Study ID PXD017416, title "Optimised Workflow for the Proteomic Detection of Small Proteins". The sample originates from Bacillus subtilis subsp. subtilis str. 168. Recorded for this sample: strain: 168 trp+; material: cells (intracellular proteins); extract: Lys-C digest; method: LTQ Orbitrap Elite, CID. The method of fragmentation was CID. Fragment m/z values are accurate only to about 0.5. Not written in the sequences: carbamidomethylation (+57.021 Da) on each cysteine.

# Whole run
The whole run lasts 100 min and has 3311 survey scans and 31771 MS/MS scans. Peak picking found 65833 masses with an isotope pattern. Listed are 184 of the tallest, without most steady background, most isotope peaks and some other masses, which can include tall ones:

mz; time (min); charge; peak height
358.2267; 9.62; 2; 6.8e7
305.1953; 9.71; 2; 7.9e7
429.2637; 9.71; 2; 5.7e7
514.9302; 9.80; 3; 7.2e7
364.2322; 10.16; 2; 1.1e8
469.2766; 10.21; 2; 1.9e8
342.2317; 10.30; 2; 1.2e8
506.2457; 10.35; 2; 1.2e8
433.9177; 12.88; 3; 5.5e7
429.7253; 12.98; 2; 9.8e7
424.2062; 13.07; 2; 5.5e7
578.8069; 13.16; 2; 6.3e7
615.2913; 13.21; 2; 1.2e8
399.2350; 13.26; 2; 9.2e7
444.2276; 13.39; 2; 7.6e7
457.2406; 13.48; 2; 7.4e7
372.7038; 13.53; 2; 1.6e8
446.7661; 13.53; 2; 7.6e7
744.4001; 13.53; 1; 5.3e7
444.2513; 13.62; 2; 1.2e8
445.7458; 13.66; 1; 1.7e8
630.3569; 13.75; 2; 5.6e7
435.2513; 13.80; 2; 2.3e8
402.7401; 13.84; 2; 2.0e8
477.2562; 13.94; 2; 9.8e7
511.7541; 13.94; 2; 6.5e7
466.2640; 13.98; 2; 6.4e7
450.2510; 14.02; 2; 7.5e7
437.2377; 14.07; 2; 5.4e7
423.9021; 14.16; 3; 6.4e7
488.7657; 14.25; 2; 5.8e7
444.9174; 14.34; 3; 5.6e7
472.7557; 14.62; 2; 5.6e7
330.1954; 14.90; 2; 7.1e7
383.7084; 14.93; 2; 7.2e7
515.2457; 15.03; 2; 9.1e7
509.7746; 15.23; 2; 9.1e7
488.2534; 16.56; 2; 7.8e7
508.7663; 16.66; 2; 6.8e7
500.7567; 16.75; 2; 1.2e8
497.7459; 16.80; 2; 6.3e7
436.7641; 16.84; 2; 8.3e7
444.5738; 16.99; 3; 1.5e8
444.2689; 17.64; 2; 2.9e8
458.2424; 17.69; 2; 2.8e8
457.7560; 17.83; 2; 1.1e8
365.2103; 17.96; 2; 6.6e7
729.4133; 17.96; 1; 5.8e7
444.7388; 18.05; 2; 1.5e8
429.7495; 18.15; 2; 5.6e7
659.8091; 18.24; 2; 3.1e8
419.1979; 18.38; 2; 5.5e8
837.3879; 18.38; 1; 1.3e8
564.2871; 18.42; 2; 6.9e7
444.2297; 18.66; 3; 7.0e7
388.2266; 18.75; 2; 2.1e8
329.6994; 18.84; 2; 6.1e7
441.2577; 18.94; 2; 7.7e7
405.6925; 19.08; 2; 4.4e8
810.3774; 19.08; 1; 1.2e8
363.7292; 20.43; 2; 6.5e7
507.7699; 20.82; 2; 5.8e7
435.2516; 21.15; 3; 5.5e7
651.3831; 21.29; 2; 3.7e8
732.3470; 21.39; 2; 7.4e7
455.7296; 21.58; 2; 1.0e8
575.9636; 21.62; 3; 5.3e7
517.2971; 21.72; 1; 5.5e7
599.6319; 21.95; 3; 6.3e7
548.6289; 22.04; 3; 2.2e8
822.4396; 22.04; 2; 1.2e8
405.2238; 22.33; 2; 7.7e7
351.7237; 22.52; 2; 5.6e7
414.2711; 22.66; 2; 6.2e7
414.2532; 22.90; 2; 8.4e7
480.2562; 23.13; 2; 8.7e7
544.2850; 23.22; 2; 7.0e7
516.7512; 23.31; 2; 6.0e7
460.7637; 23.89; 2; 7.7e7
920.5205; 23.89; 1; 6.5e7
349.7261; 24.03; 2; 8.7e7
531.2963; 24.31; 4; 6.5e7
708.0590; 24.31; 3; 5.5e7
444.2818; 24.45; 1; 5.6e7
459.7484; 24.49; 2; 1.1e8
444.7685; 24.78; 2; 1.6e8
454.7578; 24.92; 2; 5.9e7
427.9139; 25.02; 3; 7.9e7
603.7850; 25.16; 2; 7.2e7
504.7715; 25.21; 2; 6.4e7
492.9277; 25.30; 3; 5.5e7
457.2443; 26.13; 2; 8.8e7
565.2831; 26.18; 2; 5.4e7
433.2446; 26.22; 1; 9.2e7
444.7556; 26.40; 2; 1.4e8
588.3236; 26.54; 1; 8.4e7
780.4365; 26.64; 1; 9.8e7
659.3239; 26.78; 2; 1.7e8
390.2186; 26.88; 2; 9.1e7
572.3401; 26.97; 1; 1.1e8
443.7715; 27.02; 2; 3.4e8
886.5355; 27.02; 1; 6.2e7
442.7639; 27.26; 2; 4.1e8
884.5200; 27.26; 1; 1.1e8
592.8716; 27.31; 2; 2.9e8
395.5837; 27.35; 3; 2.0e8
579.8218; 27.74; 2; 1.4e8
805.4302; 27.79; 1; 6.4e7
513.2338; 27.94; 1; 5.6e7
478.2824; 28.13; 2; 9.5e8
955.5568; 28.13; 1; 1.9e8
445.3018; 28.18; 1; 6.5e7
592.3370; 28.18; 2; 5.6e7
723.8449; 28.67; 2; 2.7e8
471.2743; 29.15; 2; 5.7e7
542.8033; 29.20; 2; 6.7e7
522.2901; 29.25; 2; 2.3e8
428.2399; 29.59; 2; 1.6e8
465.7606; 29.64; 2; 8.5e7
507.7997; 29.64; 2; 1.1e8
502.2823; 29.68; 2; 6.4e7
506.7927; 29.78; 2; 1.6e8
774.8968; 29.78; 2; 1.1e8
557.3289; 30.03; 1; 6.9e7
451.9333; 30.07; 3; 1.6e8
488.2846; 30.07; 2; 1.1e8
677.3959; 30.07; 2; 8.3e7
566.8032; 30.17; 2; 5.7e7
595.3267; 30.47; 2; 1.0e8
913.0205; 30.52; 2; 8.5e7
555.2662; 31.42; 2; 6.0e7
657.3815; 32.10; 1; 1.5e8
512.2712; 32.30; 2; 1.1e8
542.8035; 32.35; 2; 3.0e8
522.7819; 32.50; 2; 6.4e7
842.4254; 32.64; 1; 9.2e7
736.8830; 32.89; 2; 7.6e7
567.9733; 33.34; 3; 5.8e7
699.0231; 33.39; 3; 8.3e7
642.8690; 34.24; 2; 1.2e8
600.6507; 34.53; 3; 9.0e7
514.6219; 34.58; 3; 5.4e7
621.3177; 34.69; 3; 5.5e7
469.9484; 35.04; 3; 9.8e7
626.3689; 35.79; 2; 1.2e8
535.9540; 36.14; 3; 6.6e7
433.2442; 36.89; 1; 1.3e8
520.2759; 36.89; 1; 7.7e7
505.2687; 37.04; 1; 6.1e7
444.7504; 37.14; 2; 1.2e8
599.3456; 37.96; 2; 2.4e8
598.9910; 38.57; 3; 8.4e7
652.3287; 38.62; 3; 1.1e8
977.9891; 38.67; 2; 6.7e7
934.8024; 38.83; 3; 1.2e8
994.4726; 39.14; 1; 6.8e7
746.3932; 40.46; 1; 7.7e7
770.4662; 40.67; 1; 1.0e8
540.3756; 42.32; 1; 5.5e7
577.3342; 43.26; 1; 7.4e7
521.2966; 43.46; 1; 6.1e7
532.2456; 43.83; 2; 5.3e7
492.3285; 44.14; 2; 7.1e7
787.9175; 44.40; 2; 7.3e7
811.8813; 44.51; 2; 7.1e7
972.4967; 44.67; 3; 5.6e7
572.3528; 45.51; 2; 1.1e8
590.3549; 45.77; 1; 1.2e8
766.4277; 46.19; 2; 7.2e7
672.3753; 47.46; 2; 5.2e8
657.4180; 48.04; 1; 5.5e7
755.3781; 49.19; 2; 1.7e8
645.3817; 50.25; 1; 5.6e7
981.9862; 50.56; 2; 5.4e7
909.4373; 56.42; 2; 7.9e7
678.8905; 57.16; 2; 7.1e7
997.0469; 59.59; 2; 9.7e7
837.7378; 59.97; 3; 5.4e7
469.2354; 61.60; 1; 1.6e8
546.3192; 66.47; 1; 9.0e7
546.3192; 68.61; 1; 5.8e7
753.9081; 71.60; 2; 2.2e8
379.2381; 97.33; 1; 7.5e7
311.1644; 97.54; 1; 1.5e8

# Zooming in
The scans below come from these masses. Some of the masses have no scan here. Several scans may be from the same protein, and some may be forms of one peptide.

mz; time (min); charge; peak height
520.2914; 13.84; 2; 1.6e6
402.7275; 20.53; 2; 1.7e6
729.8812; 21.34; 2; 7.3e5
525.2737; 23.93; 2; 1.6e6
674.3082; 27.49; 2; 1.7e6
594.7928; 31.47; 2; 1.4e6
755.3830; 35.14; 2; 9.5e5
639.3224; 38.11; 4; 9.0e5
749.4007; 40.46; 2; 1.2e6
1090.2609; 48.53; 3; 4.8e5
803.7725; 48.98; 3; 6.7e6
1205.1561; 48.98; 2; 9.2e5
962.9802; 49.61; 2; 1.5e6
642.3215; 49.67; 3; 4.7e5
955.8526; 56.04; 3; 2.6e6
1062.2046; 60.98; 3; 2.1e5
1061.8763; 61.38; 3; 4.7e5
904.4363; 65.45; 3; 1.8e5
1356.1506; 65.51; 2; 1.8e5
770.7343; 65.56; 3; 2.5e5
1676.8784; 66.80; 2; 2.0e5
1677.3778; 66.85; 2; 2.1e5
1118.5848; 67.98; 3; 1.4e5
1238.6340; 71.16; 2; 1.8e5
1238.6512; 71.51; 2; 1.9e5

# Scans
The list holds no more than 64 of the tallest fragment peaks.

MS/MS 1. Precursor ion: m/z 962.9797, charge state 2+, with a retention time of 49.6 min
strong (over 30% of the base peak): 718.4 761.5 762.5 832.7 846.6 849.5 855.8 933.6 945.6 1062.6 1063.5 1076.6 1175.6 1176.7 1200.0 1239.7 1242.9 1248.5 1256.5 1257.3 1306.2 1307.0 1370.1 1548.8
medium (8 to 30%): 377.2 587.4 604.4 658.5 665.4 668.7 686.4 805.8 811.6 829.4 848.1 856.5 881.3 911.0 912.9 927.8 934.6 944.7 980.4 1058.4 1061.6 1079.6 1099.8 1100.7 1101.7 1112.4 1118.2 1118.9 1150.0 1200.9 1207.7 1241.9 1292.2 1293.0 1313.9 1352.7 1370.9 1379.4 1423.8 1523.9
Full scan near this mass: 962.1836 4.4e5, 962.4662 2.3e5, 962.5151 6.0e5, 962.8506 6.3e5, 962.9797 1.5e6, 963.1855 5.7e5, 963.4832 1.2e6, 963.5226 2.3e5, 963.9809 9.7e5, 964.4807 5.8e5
Labelled peaks:
- y3 +TEK, 377.2
- y5 +NL, 604.4
- y6 +N, 718.4
- y7 +Q, 846.6
- y8 +V, 945.6
- y9 +M, 1076.6
- y10 +Y, 1239.7
- y11 +L, 1352.7
- y12 +A, 1423.8
- b7, 686.4
- b8 +Y, 849.5
- b9 +M, 980.4
- b10 +V, 1079.6
- b11 +Q, 1207.7
- b14 +NNL, 1548.8
- y5-NH3, 587.4
- y7-NH3, 829.4
- b10-H2O, 1061.6
- a7, 658.5
Putative peptide: VVGDMALYMVQNNLTEK
Chance of being right: 99%
Other candidates: none close

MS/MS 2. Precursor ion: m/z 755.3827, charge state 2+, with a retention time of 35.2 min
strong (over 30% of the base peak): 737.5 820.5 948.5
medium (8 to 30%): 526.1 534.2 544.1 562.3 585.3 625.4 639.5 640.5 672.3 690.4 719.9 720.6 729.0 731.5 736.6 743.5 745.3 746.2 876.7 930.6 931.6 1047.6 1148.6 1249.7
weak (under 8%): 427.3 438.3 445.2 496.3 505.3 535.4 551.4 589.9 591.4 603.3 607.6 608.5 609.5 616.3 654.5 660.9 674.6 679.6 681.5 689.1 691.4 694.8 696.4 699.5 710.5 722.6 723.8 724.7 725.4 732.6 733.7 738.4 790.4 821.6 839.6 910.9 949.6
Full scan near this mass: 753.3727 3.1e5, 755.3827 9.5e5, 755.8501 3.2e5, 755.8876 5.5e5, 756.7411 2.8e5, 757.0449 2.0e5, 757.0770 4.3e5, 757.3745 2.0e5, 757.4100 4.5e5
Labelled peaks:
- y5, 505.3
- y8 +APF, 820.5
- y9 +Q, 948.5
- y10 +V, 1047.6
- y11 +T, 1148.6
- y12 +T, 1249.7
- y12++, 625.4
- b5, 562.3
- b6 +Q, 690.4
- y7-H2O, 731.5
- y9-H2O, 930.6
- y9-NH3, 931.6
- b4-H2O, 445.2
- b6-H2O, 672.3
- b7-H2O, 743.5
- a5, 534.2
- parent-H2O++, 746.2
- b6 isotope, 691.4
- y7-H2O isotope, 732.6
- y8 isotope, 821.6
- y9 isotope, 949.6
Putative peptide: METTVQAPFSGTIK
Chance of being right: 90%
Other candidates: none close

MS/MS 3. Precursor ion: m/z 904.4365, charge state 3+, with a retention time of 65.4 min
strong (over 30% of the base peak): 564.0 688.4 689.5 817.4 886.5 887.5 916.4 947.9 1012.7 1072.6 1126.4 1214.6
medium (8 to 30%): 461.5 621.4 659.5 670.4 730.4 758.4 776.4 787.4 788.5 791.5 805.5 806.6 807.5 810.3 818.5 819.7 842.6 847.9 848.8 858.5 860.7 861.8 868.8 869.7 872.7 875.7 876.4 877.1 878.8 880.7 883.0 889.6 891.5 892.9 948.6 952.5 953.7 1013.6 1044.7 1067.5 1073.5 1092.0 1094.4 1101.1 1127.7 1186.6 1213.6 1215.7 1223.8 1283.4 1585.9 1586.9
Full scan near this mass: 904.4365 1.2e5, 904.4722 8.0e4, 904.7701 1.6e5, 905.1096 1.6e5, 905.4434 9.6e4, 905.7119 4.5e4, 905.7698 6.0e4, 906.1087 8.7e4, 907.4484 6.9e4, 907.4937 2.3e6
Labelled peaks:
- y6, 688.4
- y7 +E, 817.4
- y8 +V, 916.4
- y10 +PI, 1126.4
- y10++, 564.0
- y16++, 880.7
- b7, 805.5
- b8 +F, 952.5
- b10 +DF, 1214.6
- b14, 1585.9
- b17++ +PIV, 947.9
- b18++ +E, 1012.7
- y6-H2O, 670.4
- b7-H2O, 787.4
- b16-H2O++, 889.6
- b9 or y19++, 1067.5
- y6 isotope, 689.5
- y7 isotope, 818.5
- b10 isotope, 1215.7
- b14 isotope, 1586.9
Putative peptide: EFGEDQVFDFSLGNPIVEPPEAFK
Chance of being right: 90%
Other candidates: none close

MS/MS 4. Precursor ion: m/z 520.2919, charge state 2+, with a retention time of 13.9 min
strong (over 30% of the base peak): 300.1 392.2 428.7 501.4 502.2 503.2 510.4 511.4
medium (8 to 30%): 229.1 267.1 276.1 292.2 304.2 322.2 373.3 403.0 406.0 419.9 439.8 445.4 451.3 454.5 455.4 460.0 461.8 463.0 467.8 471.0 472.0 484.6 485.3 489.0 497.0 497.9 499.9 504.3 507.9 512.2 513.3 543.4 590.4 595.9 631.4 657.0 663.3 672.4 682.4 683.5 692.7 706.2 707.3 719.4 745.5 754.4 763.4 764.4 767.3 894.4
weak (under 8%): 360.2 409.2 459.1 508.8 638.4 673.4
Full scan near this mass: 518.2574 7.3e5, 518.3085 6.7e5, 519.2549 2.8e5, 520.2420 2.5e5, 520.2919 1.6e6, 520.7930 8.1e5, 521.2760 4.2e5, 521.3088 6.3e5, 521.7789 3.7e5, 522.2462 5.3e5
Labelled peaks: none made
Putative peptide: unknown

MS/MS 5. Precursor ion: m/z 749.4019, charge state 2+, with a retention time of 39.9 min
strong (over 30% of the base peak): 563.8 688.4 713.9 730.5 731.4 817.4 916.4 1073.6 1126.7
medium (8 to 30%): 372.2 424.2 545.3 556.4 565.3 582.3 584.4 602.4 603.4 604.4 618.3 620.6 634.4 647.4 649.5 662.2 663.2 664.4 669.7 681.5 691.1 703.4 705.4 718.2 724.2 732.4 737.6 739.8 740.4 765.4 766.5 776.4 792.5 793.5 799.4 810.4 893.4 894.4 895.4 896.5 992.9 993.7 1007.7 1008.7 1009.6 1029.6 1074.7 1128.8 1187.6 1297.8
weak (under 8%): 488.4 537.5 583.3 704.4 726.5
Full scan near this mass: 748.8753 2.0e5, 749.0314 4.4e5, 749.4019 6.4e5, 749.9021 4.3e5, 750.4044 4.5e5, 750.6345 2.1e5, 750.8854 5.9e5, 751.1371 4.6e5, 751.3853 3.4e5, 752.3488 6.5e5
Relative to scan 3, this peptide measures about 1213.50 Da lighter. The peaks in common include that scan's y6, y7, y8, y10 and y10++. Moved by the same mass: that scan's b14 to 372.2 (b4 here).
Labelled peaks:
- y6, 688.4
- y7 +E, 817.4
- y8 +V, 916.4
- y9 +I, 1029.6
- y10 +P, 1126.7
- y10++, 563.8
- y12 +GN, 1297.8
- y12++, 649.5
- b4, 372.2
- b6 +PI, 582.3
- b7 +V, 681.5
- b8 +E, 810.4
- y7-H2O, 799.4
- b6-NH3, 565.3
- b7-NH3, 664.4
- b8-H2O, 792.5
- b8-NH3, 793.5
- b12-NH3, 1187.6
- parent-H2O++, 740.4
Putative peptide: SLGNPIVEPPEAFK
Chance of being right: 99%
Other candidates: none close

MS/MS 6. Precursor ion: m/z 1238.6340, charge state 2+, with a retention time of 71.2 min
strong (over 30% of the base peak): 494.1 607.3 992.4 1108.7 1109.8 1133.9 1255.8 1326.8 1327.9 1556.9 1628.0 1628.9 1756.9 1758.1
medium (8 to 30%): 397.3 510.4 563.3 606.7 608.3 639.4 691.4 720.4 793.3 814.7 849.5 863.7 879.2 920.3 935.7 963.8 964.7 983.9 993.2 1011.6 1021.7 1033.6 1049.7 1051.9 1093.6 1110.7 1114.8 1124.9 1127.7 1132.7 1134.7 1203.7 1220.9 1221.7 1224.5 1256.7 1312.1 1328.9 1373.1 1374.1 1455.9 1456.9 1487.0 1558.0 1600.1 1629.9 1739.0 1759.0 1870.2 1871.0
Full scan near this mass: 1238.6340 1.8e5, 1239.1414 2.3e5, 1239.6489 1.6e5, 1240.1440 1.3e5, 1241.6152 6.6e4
Labelled peaks:
- y4, 563.3
- y5 +Q, 691.4
- y7 +TA, 863.7
- y8 +T, 964.7
- y10 +GS, 1108.7
- y11 +F, 1255.8
- y12 +A, 1326.8
- y13 +E, 1455.9
- y14 +T, 1556.9
- y15 +A, 1628.0
- y15++, 814.7
- y16 +E, 1756.9
- y16++, 879.2
- y17 +I, 1870.2
- y17++, 935.7
- y18++ +L, 992.4
- y19++ +D, 1049.7
- y21++ +PA, 1133.9
- b5, 494.1
- b6 +L, 607.3
- b7 +I, 720.4
- b8 +E, 849.5
- b10 +AT, 1021.7
- b12 +EA, 1221.7
- y9-H2O, 1033.6
- y16-H2O, 1739.0
- b12-H2O, 1203.7
- b6 isotope, 608.3
- y10 isotope, 1109.8
- y11 isotope, 1256.7
- y12 isotope, 1327.9
- y13 isotope, 1456.9
- y14 isotope, 1558.0
- y15 isotope, 1628.9
- y16 isotope, 1758.1
- y17 isotope, 1871.0
Putative peptide: [Gln->pyro-Glu]-QVPADLIEATEAFGSTTAQRLFK
Chance of being right: 99%
Other candidates: none close

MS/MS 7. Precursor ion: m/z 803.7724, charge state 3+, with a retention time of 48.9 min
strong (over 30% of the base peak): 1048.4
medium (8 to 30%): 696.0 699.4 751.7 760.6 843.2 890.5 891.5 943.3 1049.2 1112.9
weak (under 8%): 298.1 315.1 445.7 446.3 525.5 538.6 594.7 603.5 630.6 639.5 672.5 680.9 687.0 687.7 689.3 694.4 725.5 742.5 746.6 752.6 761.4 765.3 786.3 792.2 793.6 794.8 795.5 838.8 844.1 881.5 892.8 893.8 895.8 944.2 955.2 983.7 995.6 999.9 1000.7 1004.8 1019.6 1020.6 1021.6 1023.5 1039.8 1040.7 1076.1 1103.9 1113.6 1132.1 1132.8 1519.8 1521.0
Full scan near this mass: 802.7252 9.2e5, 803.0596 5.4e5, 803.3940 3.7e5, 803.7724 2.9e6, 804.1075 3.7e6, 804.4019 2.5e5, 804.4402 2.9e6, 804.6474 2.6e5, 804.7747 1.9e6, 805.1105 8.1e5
Labelled peaks:
- y6, 694.4
- y8 +PV, 890.5
- y8++, 445.7
- y9 +E, 1019.6
- y10 +L, 1132.8
- y14++, 765.3
- y15++ +R, 843.2
- y16++ +V, 892.8
- y17++ +T, 943.3
- y18++ +I, 999.9
- y19++ +P, 1048.4
- y19+++, 699.4
- y20++ +E, 1112.9
- b3 +GQE, 315.1
- b7, 725.5
- b8 +R, 881.5
- b12++, 639.5
- b13++ +L, 696.0
- b14++ +E, 760.6
- b13-H2O++, 687.0
- b14-H2O++, 751.7
- y8 isotope, 891.5
- y9 isotope, 1020.6
Putative peptide: GQEPITVRPGELLEPVSFEAIK
Chance of being right: 99%
Other candidates: none close

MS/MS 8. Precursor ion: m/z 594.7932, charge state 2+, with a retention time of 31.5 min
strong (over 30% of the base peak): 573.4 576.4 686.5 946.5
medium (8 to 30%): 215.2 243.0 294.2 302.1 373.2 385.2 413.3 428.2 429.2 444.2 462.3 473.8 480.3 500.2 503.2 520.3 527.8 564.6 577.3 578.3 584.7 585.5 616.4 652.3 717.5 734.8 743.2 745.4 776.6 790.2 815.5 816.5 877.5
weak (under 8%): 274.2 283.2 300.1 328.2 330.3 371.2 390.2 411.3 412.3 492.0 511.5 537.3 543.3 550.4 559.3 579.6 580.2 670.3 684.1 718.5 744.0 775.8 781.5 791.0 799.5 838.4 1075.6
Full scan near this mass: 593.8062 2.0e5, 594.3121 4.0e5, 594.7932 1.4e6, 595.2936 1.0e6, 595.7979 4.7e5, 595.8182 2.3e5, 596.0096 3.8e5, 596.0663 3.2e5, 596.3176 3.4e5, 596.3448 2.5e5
Labelled peaks:
- y3 +PEK, 373.2
- y4 +A, 444.2
- y5 +E, 573.4
- y6 +I, 686.5
- y7 +E, 815.5
- y8 +M, 946.5
- y8++, 473.8
- y9 +E, 1075.6
- b2 +IE, 243.0
- b4 +ME, 503.2
- b5 +I, 616.4
- b6 +E, 745.4
- a2, 215.2
Putative peptide: IEMEIEAPEK
Chance of being right: 99%
Other candidates: none close

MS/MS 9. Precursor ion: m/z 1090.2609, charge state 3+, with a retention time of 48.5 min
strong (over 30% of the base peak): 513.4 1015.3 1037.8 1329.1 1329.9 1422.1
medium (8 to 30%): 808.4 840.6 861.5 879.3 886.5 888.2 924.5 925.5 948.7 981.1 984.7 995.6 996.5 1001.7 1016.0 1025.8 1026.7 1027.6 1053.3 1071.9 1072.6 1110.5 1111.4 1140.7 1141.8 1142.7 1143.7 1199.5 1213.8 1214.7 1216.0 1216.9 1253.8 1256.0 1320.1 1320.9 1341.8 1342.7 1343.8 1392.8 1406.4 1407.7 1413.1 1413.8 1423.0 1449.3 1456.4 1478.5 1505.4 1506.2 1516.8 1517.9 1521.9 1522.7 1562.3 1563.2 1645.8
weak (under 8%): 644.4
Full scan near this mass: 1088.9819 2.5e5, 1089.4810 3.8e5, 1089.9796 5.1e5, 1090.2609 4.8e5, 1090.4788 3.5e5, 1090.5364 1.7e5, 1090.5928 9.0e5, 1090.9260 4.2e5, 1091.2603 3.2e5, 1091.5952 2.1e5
Labelled peaks:
- y7, 840.6
- y9 +GQ, 1025.8
- y9++, 513.4
- y10 +N[Deamidated], 1140.7
- y11 +L, 1253.8
- y19++, 1110.5
- y21++ +PD, 1216.0
- y23++ +PQ, 1329.1
- y25++ +GE, 1422.1
- y26++ +I, 1478.5
- y27++ +S, 1521.9
- b24++, 1341.8
- b25++ +E, 1406.4
- b27++ +VV, 1505.4
- b28++ +I, 1562.3
- b16-H2O++, 861.5
- y27+++ or y17-H2O++, 1015.3
- y9 isotope, 1026.7
Putative peptide: LISIGEPQPDATRVVYFELN[Deamidated]GQPREVVIK
Chance of being right: 90%
Other candidates: LISIGEPQPDATRVVYFELNGQ[Deamidated]PREVVIK, 5%

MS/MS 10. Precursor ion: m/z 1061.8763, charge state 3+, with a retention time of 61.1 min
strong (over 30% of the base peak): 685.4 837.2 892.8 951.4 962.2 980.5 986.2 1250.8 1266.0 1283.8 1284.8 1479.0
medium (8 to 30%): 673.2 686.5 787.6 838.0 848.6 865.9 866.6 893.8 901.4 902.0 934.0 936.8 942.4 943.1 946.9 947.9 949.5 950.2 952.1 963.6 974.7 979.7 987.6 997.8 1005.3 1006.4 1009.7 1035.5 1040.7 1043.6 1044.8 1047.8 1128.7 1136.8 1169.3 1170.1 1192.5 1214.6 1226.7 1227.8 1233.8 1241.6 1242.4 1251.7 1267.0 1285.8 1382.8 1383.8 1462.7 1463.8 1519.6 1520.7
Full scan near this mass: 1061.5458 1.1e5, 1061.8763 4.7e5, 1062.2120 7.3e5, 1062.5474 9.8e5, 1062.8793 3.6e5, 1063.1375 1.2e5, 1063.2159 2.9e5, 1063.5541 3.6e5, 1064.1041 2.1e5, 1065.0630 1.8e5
Labelled peaks:
- y6, 685.4
- y7 +Y, 848.6
- y10 +YTN, 1226.7
- y11 +G, 1283.8
- y12 +V, 1382.8
- y17++, 949.5
- y18++ +L, 1006.4
- y21++ +QML, 1192.5
- y22++ +F, 1266.0
- y26+++, 986.2
- b15++, 865.9
- b17++ +AV, 951.4
- b18++ +G, 979.7
- b26++, 1462.7
- b9-NH3, 1043.6
- b16-H2O++, 892.8
- y6 isotope, 686.5
- y10 isotope, 1227.8
- y11 isotope, 1284.8
- y12 isotope, 1383.8
Putative peptide: EVPNTLFQMLLRSSNAVGYTNYPDNVIK
Chance of being right: 90%
Other candidates: none close

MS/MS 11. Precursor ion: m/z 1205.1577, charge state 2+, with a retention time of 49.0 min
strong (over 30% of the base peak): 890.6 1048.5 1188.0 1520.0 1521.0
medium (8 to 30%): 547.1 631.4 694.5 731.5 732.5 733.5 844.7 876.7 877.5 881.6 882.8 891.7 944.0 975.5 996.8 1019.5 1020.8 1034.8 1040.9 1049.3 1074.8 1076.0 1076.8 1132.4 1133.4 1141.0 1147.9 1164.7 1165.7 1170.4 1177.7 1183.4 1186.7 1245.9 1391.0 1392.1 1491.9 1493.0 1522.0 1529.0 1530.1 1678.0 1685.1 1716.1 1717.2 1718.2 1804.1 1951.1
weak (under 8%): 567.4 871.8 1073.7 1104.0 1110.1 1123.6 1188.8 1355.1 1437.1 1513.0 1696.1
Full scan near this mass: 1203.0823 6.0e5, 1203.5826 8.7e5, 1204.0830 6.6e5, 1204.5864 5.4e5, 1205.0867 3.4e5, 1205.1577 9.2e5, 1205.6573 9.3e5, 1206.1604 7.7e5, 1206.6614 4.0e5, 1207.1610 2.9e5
Same neutral mass as scan 7, in a different charge state and at about the same time. Shared peaks include scan 7's b8, y6, y8, y9 and y19++.
Labelled peaks:
- y6, 694.5
- y8 +PV, 890.6
- y9 +E, 1019.5
- y11 +LL, 1245.9
- y14 +PGE, 1529.0
- y15 +R, 1685.1
- y19++, 1048.5
- b8, 881.6
- b11 +PGE, 1164.7
- b13 +LL, 1391.0
- b14 +E, 1520.0
- b16 +PV, 1716.1
- b20++, 1076.0
- y20-H2O++, 1104.0
- a14, 1491.9
- b21++ or y10, 1132.4
- b8 isotope, 882.8
- y8 isotope, 891.7
- b13 isotope, 1392.1
- b14 isotope, 1521.0
- y14 isotope, 1530.1
- b16 isotope, 1717.2
Putative peptide: GQEPITVRPGELLEPVSFEAIK
Chance of being right: 90%
Other candidates: none close

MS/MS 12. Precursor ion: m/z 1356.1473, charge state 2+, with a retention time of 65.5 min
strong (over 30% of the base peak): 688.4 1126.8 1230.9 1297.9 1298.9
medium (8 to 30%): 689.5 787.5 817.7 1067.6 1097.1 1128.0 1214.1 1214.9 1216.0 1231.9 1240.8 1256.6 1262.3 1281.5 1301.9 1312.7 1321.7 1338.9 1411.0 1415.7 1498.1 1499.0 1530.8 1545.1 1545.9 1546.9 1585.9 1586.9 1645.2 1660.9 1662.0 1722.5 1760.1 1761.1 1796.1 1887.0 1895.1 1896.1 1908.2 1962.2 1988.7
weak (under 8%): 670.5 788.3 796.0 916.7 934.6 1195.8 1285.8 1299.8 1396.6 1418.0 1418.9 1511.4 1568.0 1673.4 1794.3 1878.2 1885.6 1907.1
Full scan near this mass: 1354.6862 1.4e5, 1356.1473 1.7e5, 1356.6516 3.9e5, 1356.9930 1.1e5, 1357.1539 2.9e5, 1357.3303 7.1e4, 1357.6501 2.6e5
The same neutral mass as scan 3, at another charge and at about the same time. Recurring here: that scan's b14, y7, y8 and y10.
Labelled peaks:
- y7, 817.7
- y8 +V, 916.7
- y10 +PI, 1126.8
- y11 +N, 1240.8
- y12 +G, 1297.9
- y13 +L, 1411.0
- y14 +S, 1498.1
- y15 +F, 1645.2
- y16 +D, 1760.1
- y17 +F, 1907.1
- b9, 1067.6
- b11 +FS, 1301.9
- b14 +LGN, 1585.9
- b16 +PI, 1796.1
- b17 +V, 1895.1
- y6-H2O, 670.5
- b7-H2O, 787.5
- b8-H2O, 934.6
- b12-H2O, 1396.6
- b14-H2O, 1568.0
- b17-NH3, 1878.2
- y6 or b6-H2O, 688.4
- y12 isotope, 1298.9
- y14 isotope, 1499.0
- b14 isotope, 1586.9
- y16 isotope, 1761.1
- b17 isotope, 1896.1
Putative peptide: EFGEDQVFDFSLGNPIVEPPEAFK
Chance of being right: 90%
Other candidates: none close

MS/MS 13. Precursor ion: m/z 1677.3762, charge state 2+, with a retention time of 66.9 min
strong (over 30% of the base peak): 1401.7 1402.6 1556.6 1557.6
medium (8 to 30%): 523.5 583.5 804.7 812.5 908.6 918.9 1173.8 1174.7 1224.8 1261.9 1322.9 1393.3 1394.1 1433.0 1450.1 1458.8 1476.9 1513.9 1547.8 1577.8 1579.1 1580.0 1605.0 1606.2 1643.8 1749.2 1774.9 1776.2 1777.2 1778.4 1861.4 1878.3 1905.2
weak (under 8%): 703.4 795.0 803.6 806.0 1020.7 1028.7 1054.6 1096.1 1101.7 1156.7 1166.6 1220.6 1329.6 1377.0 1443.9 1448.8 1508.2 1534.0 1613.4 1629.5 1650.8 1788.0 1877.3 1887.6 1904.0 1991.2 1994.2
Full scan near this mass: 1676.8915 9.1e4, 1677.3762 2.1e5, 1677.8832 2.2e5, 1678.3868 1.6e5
Labelled peaks:
- y5, 583.5
- y7 +GY, 803.6
- y8 +N[Deamidated], 918.9
- y11 +GQA, 1174.7
- y13 +QF, 1450.1
- y14 +E, 1579.1
- y16 +AV, 1749.2
- y17 +E, 1878.3
- y18 +L, 1991.2
- y27++, 1401.7
- y29++ +VI, 1508.2
- y30++ +P, 1556.6
- b14, 1261.9
- b17 +TLE, 1605.0
- b19 +AV, 1774.9
- b20 +E, 1904.0
- y11-H2O, 1156.7
- y13-NH3, 1433.0
- a6, 523.5
- y14 isotope, 1580.0
- b17 isotope, 1606.2
Putative peptide: AGIPVIPGSDGPAETLEAVEQFGQAN[Deamidated]GYPIIIK as its M+1 isotope
Chance of being right: 75%
Other candidates: another sequence or form, 25%

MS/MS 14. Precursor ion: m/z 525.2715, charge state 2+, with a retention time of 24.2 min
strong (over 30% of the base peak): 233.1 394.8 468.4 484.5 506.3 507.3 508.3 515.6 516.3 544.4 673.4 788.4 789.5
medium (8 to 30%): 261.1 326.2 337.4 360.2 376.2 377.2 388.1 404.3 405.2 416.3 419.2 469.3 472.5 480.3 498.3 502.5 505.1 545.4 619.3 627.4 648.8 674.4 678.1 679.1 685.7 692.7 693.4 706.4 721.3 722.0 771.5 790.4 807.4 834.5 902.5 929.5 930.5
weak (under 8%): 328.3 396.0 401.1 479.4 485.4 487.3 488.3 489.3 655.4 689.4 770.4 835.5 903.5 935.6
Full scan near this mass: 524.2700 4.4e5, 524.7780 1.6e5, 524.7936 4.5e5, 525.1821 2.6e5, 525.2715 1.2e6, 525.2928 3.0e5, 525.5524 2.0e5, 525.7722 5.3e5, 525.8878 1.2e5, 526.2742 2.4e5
Labelled peaks:
- y3 +EEK, 405.2
- y4 +T, 506.3
- y5 +L, 619.3
- y6 +S, 706.4
- y7 +T, 807.4
- y7++, 404.3
- b5, 544.4
- y4-NH3, 489.3
- y6-NH3, 689.4
- y8-H2O, 902.5
- b3-H2O, 326.2
- b6-H2O, 627.4
- parent-H2O++, 516.3
- b5 isotope, 545.4
Putative peptide: ELTSLTEEK
Chance of being right: 95%
Other candidates: none close

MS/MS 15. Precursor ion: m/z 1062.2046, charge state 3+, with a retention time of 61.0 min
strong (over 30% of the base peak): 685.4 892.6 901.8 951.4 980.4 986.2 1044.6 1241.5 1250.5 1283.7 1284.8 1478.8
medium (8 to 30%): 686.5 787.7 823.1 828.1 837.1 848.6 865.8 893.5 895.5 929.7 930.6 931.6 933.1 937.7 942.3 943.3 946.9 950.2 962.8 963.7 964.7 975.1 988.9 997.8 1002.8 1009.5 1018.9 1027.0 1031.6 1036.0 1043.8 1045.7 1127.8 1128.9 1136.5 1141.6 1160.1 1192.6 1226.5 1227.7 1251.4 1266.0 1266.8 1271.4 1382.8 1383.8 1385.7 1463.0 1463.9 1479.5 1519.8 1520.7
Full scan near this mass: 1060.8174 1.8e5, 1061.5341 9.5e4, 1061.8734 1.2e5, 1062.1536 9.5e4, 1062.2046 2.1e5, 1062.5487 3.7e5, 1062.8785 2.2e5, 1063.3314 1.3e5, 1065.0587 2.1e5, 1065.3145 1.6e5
Labelled peaks:
- y6, 685.4
- y7 +Y, 848.6
- y11, 1283.7
- y12 +V, 1382.8
- y15++ +SNA, 828.1
- y21++, 1192.6
- y26++, 1478.8
- y26+++, 986.2
- b16++, 901.8
- b17++ +V, 951.4
- b18++ +G, 980.4
- b22++, 1250.5
- y6 isotope, 686.5
- y11 isotope, 1284.8
- y12 isotope, 1383.8
Putative peptide: EVPNTLFQ[Deamidated]MLLRSSNAVGYTNYPDNVIK
Chance of being right: 45%
Other candidates: EVPNTLFQMLLRSSN[Deamidated]AVGYTNYPDNVIK, 30%; EVPN[Deamidated]TLFQMLLRSSNAVGYTNYPDNVIK, 10%; another sequence or form, 15%

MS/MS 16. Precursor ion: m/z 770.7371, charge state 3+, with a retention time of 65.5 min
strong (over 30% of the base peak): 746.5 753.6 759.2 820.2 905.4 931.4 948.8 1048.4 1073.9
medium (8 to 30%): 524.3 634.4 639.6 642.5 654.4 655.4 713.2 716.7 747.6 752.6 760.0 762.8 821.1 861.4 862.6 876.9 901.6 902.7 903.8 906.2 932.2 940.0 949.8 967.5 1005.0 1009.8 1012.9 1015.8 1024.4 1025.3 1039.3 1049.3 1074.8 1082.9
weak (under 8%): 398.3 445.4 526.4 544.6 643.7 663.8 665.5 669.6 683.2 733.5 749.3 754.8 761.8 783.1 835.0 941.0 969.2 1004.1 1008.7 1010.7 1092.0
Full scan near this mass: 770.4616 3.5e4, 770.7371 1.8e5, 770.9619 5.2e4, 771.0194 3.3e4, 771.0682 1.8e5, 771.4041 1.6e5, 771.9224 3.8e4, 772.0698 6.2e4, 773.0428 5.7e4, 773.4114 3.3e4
Labelled peaks:
- y6, 746.5
- y7 +D, 861.4
- y10++ +RIF, 639.6
- y11++ +F, 713.2
- y12++ +V, 762.8
- y13++ +D, 820.2
- y14++ +I, 876.9
- y15++ +G, 905.4
- y16++ +S, 948.8
- y17++ +Q, 1012.9
- y18++ +A, 1048.4
- b14++, 783.1
- b4-NH3, 398.3
- b19++ or y19-H2O++, 1082.9
- y6 isotope, 747.6
- y7 isotope, 862.6
Putative peptide: QSAQSGIDVFRIFDSLNWVK
Chance of being right: 99%
Other candidates: none close

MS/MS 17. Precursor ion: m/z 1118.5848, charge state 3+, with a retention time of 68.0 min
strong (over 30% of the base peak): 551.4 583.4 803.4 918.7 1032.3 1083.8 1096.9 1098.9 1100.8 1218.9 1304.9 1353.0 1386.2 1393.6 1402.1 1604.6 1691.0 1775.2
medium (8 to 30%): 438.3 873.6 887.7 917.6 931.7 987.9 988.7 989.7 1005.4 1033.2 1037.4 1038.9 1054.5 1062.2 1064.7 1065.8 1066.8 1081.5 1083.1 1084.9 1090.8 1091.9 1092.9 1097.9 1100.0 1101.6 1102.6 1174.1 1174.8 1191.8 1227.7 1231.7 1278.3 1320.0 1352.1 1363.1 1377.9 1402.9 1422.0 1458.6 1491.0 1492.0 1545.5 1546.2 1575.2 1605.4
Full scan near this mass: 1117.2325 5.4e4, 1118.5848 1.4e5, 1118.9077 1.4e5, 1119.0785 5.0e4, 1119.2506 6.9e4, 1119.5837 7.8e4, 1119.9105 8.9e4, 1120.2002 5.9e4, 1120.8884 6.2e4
Labelled peaks:
- y5, 583.4
- y7 +GY, 803.4
- y8 +N[Deamidated], 918.7
- y9 +A, 989.7
- y27++, 1402.1
- y28++ +I, 1458.6
- b5, 438.3
- b6 +I, 551.4
- b19, 1775.2
- b22++ +EQ[Deamidated]F, 1090.8
- b25++ +GQA, 1218.9
- b27++ +N[Deamidated]G, 1304.9
- b28++ +Y, 1386.2
- b32++, 1604.6
Putative peptide: AGIPVIPGSDGPAETLEAVEQ[Deamidated]FGQAN[Deamidated]GYPIIIK
Chance of being right: 50%
Other candidates: AGIPVIPGSDGPAETLEAVEQFGQAN[Deamidated]GYPIIIK as its M+1 isotope, 20%; AGIPVIPGSDGPAETLEAVEQ[Deamidated]FGQ[Deamidated]ANGYPIIIK, 5%; another sequence or form, 25%

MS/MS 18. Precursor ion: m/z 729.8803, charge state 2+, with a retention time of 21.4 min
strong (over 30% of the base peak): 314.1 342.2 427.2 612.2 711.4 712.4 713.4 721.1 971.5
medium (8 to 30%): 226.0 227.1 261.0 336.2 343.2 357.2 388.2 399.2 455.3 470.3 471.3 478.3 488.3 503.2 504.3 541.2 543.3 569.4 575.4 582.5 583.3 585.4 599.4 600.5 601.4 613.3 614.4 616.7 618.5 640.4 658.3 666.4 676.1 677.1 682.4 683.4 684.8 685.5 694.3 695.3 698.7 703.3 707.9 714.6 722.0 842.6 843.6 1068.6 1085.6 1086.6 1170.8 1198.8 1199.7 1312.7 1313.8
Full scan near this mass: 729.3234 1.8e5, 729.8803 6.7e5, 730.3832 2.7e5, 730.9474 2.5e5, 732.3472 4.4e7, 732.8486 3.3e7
Labelled peaks:
- y2 +NK, 261.0
- y4 +NL, 488.3
- b8, 842.6
- b9 +E, 971.5
- b10 +N, 1085.6
- b11 +L, 1198.8
- b12 +N, 1312.7
- y4-H2O, 470.3
- y5-H2O, 599.4
- y11-NH3, 1313.8
- b10-NH3, 1068.6
- y3-NH3 or b7++, 357.2
- parent-H2O++, 721.1
- b8 isotope, 843.6
- b10 isotope, 1086.6
- b11 isotope, 1199.7
Putative peptide: AGLSREVEENLNK
Chance of being right: 99%
Other candidates: none close

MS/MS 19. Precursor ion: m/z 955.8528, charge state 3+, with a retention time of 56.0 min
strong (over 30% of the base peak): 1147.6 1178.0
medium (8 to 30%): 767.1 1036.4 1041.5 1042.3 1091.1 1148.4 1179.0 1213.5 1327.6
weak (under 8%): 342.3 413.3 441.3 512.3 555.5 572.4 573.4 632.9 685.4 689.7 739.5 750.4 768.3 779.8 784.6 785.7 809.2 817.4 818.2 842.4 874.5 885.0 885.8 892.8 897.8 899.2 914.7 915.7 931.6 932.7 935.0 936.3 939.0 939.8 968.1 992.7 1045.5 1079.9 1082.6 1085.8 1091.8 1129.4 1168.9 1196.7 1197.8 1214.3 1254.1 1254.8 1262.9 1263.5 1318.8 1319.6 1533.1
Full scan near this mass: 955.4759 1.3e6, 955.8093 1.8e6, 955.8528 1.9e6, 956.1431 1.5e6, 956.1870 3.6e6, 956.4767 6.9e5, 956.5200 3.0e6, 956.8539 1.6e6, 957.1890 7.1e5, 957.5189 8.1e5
Labelled peaks:
- y6, 572.4
- y9 +CEA, 932.7
- y16++, 892.8
- y17++ +S, 936.3
- y19++ +SL, 1036.4
- y21++ +SV, 1129.4
- y22++ +P, 1178.0
- y22+++, 785.7
- y23++ +A, 1213.5
- y23+++, 809.2
- y24++ +V, 1262.9
- y25++ +E, 1327.6
- b5, 512.3
- b21++, 1147.6
- y6-NH3, 555.5
- a4, 413.3
- y6 isotope, 573.4
Putative peptide: VIEVAPSVSLSPELRDQICEAAVALAK
Chance of being right: 99%
Other candidates: none close

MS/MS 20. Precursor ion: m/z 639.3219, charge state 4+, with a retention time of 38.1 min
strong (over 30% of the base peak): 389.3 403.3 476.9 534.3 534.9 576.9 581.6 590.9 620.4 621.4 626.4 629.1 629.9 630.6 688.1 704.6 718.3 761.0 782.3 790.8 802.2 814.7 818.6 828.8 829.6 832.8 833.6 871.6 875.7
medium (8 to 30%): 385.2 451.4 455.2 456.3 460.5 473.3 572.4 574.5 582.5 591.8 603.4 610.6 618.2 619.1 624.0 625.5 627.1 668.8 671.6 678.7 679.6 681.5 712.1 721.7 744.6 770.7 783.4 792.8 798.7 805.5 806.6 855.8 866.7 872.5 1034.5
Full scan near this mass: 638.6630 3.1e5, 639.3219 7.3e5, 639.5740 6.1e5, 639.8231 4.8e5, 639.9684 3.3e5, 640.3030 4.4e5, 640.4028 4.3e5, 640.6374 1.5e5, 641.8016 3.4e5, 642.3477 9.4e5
Labelled peaks:
- y3 +QQK, 403.3
- y5 +YD, 681.5
- y6 +T, 782.3
- y7++ +H, 460.5
- y8 +D, 1034.5
- y9++ +I, 574.5
- y12++ +VGA, 688.1
- y13++ +L, 744.6
- y14++ +D, 802.2
- y15++ +F, 875.7
- y20+++, 790.8
- y21+++ +A, 814.7
- b7, 805.5
- b8++ +F, 476.9
- b9++ +D, 534.3
- b10++ +L, 590.9
- b12++ +VG, 668.8
- b13++ +A, 704.6
- b15++ +ID, 818.6
- b19+++, 718.3
- y3-H2O, 385.2
- b14++ or b20+++, 761.0
- y6 isotope, 783.4
- b7 isotope, 806.6
Putative peptide: LAERTPHFDLVGAIDHTYDQQK
Chance of being right: 99%
Other candidates: none close

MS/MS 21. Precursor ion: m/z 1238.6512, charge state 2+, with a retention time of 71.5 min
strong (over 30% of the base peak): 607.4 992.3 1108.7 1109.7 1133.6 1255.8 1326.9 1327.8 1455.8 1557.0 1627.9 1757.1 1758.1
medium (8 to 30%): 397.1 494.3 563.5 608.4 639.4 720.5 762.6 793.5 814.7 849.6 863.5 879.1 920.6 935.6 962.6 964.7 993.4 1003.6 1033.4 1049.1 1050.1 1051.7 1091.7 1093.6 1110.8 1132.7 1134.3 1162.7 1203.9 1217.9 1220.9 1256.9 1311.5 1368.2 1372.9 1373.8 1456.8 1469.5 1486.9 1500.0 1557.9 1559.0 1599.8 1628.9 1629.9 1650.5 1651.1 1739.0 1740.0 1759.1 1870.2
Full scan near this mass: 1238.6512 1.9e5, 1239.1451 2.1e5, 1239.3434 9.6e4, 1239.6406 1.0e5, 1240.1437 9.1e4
Same precursor as scan 6 and at about the same time. Recurring here: that scan's y14, y15, y15++, y16, y16++, y17, y17++ and y18++.
Labelled peaks:
- y4, 563.5
- y6 +AQ, 762.6
- y7 +T, 863.5
- y8 +T, 964.7
- y9 +S, 1051.7
- y10 +G, 1108.7
- y11 +F, 1255.8
- y12 +A, 1326.9
- y13 +E, 1455.8
- y14 +T, 1557.0
- y15 +A, 1627.9
- y15++, 814.7
- y16 +E, 1757.1
- y16++, 879.1
- y17 +I, 1870.2
- y17++, 935.6
- y18++ +L, 992.3
- b5, 494.3
- b6 +L, 607.4
- b7 +I, 720.5
- b8 +E, 849.6
- b9 +A, 920.6
- y10-NH3, 1091.7
- y16-H2O, 1739.0
- b10-H2O, 1003.6
- b11-H2O, 1132.7
- y21++ or b11-NH3, 1133.6
- b6 isotope, 608.4
- y10 isotope, 1109.7
- y11 isotope, 1256.9
- y12 isotope, 1327.8
- y13 isotope, 1456.8
- y14 isotope, 1557.9
- y15 isotope, 1628.9
- y16 isotope, 1758.1
Putative peptide: [Gln->pyro-Glu]-QVPADLIEATEAFGSTTAQRLFK
Chance of being right: 90%
Other candidates: none close

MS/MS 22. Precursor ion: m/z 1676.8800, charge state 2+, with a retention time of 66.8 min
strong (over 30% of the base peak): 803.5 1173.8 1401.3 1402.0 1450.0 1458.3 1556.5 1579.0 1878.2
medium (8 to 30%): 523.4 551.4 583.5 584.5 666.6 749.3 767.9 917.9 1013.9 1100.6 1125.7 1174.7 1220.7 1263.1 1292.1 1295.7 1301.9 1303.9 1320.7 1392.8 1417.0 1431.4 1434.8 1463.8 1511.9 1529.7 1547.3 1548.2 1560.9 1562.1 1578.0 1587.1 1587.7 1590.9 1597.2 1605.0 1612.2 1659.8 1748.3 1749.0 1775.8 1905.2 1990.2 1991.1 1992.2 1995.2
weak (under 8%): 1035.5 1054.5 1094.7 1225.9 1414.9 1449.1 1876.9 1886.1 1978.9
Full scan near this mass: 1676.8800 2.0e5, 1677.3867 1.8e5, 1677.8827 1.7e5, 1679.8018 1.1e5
Labelled peaks:
- y5, 583.5
- y7 +GY, 803.5
- y11, 1174.7
- y13 +QF, 1450.0
- y14 +E, 1579.0
- y16 +AV, 1749.0
- y17 +E, 1878.2
- y18 +L, 1991.1
- y27++, 1402.0
- y28++ +I, 1458.3
- y30++ +PV, 1556.5
- b6, 551.4
- b17, 1605.0
- y14-H2O, 1560.9
- y27-H2O++, 1392.8
- b20-H2O, 1886.1
- a6, 523.4
- y5 isotope, 584.5
- y14-H2O isotope, 1562.1
- y18 isotope, 1992.2
Putative peptide: AGIPVIPGSDGPAETLEAVEQFGQAN[Deamidated]GYPIIIK
Chance of being right: 40%
Other candidates: AGIPVIPGSDGPAETLEAVEQ[Deamidated]FGQANGYPIIIK, 30%; AGIPVIPGSDGPAETLEAVEQFGQANGYPIIIK as its M+1 isotope, 15%; another sequence or form, 15%

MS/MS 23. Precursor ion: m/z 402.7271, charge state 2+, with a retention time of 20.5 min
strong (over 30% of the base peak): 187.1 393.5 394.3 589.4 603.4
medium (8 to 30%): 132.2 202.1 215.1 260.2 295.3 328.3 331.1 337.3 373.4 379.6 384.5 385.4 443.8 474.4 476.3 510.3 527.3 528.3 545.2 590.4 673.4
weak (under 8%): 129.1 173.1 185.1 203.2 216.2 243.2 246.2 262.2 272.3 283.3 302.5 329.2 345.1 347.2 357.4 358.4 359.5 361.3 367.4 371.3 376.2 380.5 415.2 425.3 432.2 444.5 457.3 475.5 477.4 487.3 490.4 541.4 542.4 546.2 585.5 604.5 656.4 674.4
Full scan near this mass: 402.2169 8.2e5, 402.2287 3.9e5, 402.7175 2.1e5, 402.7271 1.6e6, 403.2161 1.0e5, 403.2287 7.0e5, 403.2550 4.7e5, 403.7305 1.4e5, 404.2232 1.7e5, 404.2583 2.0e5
Labelled peaks:
- y1 +L, 132.2
- y2 +K, 260.2
- y3 +I, 373.4
- y4 +T, 474.4
- y5 +E, 603.4
- b2 +SN, 202.1
- b3 +E, 331.1
- b4 +T, 432.2
- b5 +I, 545.2
- b6 +K, 673.4
- b6++, 337.3
- y2-NH3, 243.2
- y4-NH3, 457.3
- y5-H2O, 585.5
- b2-NH3, 185.1
- b4-NH3, 415.2
- b5-H2O, 527.3
- b6-NH3, 656.4
- parent-H2O++, 393.5
- y4 isotope, 475.5
- b5 isotope, 546.2
- y5 isotope, 604.5
- b6 isotope, 674.4
Putative peptide: SNETIKL
Chance of being right: 99%
Other candidates: none close

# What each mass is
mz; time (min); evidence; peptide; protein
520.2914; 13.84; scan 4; unassigned; -
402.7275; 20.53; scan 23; SNETIKL; dapB (or a close relative)
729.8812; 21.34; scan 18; AGLSREVEENLNK; yhdR
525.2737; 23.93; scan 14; ELTSLTEEK; dapB
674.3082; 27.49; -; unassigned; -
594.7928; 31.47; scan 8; IEMEIEAPEK; acoC
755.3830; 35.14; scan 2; METTVQAPFSGTIK; pyc
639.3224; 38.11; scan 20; LAERTPHFDLVGAIDHTYDQQK; dapB
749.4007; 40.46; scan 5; SLGNPIVEPPEAFK; yhdR
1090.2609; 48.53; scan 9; LISIGEPQPDATRVVYFELN[Deamidated]GQPREVVIK (site uncertain); pyc
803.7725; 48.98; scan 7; GQEPITVRPGELLEPVSFEAIK; pyc
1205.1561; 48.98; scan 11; GQEPITVRPGELLEPVSFEAIK; pyc
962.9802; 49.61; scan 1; VVGDMALYMVQNNLTEK; pyc
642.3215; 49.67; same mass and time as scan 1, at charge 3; VVGDMALYMVQNNLTEK; pyc
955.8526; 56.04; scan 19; VIEVAPSVSLSPELRDQICEAAVALAK; pyc
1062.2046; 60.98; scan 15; EVPNTLFQ[Deamidated]MLLRSSNAVGYTNYPDNVIK (only a guess); pyc, if the peptide is right
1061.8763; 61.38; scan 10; EVPNTLFQMLLRSSNAVGYTNYPDNVIK; pyc
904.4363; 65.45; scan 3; EFGEDQVFDFSLGNPIVEPPEAFK; yhdR
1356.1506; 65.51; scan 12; EFGEDQVFDFSLGNPIVEPPEAFK; yhdR
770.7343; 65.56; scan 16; QSAQSGIDVFRIFDSLNWVK; pyc
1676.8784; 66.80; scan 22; AGIPVIPGSDGPAETLEAVEQFGQAN[Deamidated]GYPIIIK (uncertain); pyc
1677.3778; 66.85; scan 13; AGIPVIPGSDGPAETLEAVEQFGQAN[Deamidated]GYPIIIK as its M+1 isotope (uncertain); pyc, if the peptide is right
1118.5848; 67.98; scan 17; AGIPVIPGSDGPAETLEAVEQ[Deamidated]FGQAN[Deamidated]GYPIIIK (uncertain); pyc, if the peptide is right
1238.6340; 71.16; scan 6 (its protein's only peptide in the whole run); [Gln->pyro-Glu]-QVPADLIEATEAFGSTTAQRLFK; opuAB (rests on one peptide)
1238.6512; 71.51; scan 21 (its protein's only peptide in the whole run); [Gln->pyro-Glu]-QVPADLIEATEAFGSTTAQRLFK; opuAB (rests on one peptide)

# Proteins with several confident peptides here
- Scans 1, 2, 7, 9, 10, 11, 16, 19 and 22: 8 peptides of Pyruvate carboxylase (pyc, Q9KWU4). These scans cover residues 131-163, 243-269, 604-631, 636-655, 881-897, 938-959, 1030-1058 and 1113-1126 of its 1148 residues. Scans 13, 15 and 17 may belong here too.
- Scans 3, 5, 12 and 18: 3 peptides of Putative aspartate aminotransferase YhdR (yhdR, O07587). These scans cover residues 4-16 and 33-56 of its 393 residues.
- Scans 14, 20 and 23: 3 peptides of 4-hydroxy-tetrahydrodipicolinate reductase (dapB, P42976). These scans cover residues 2-8, 24-45 and 111-119 of its 267 residues. 1 of the peptides could also come from a close relative.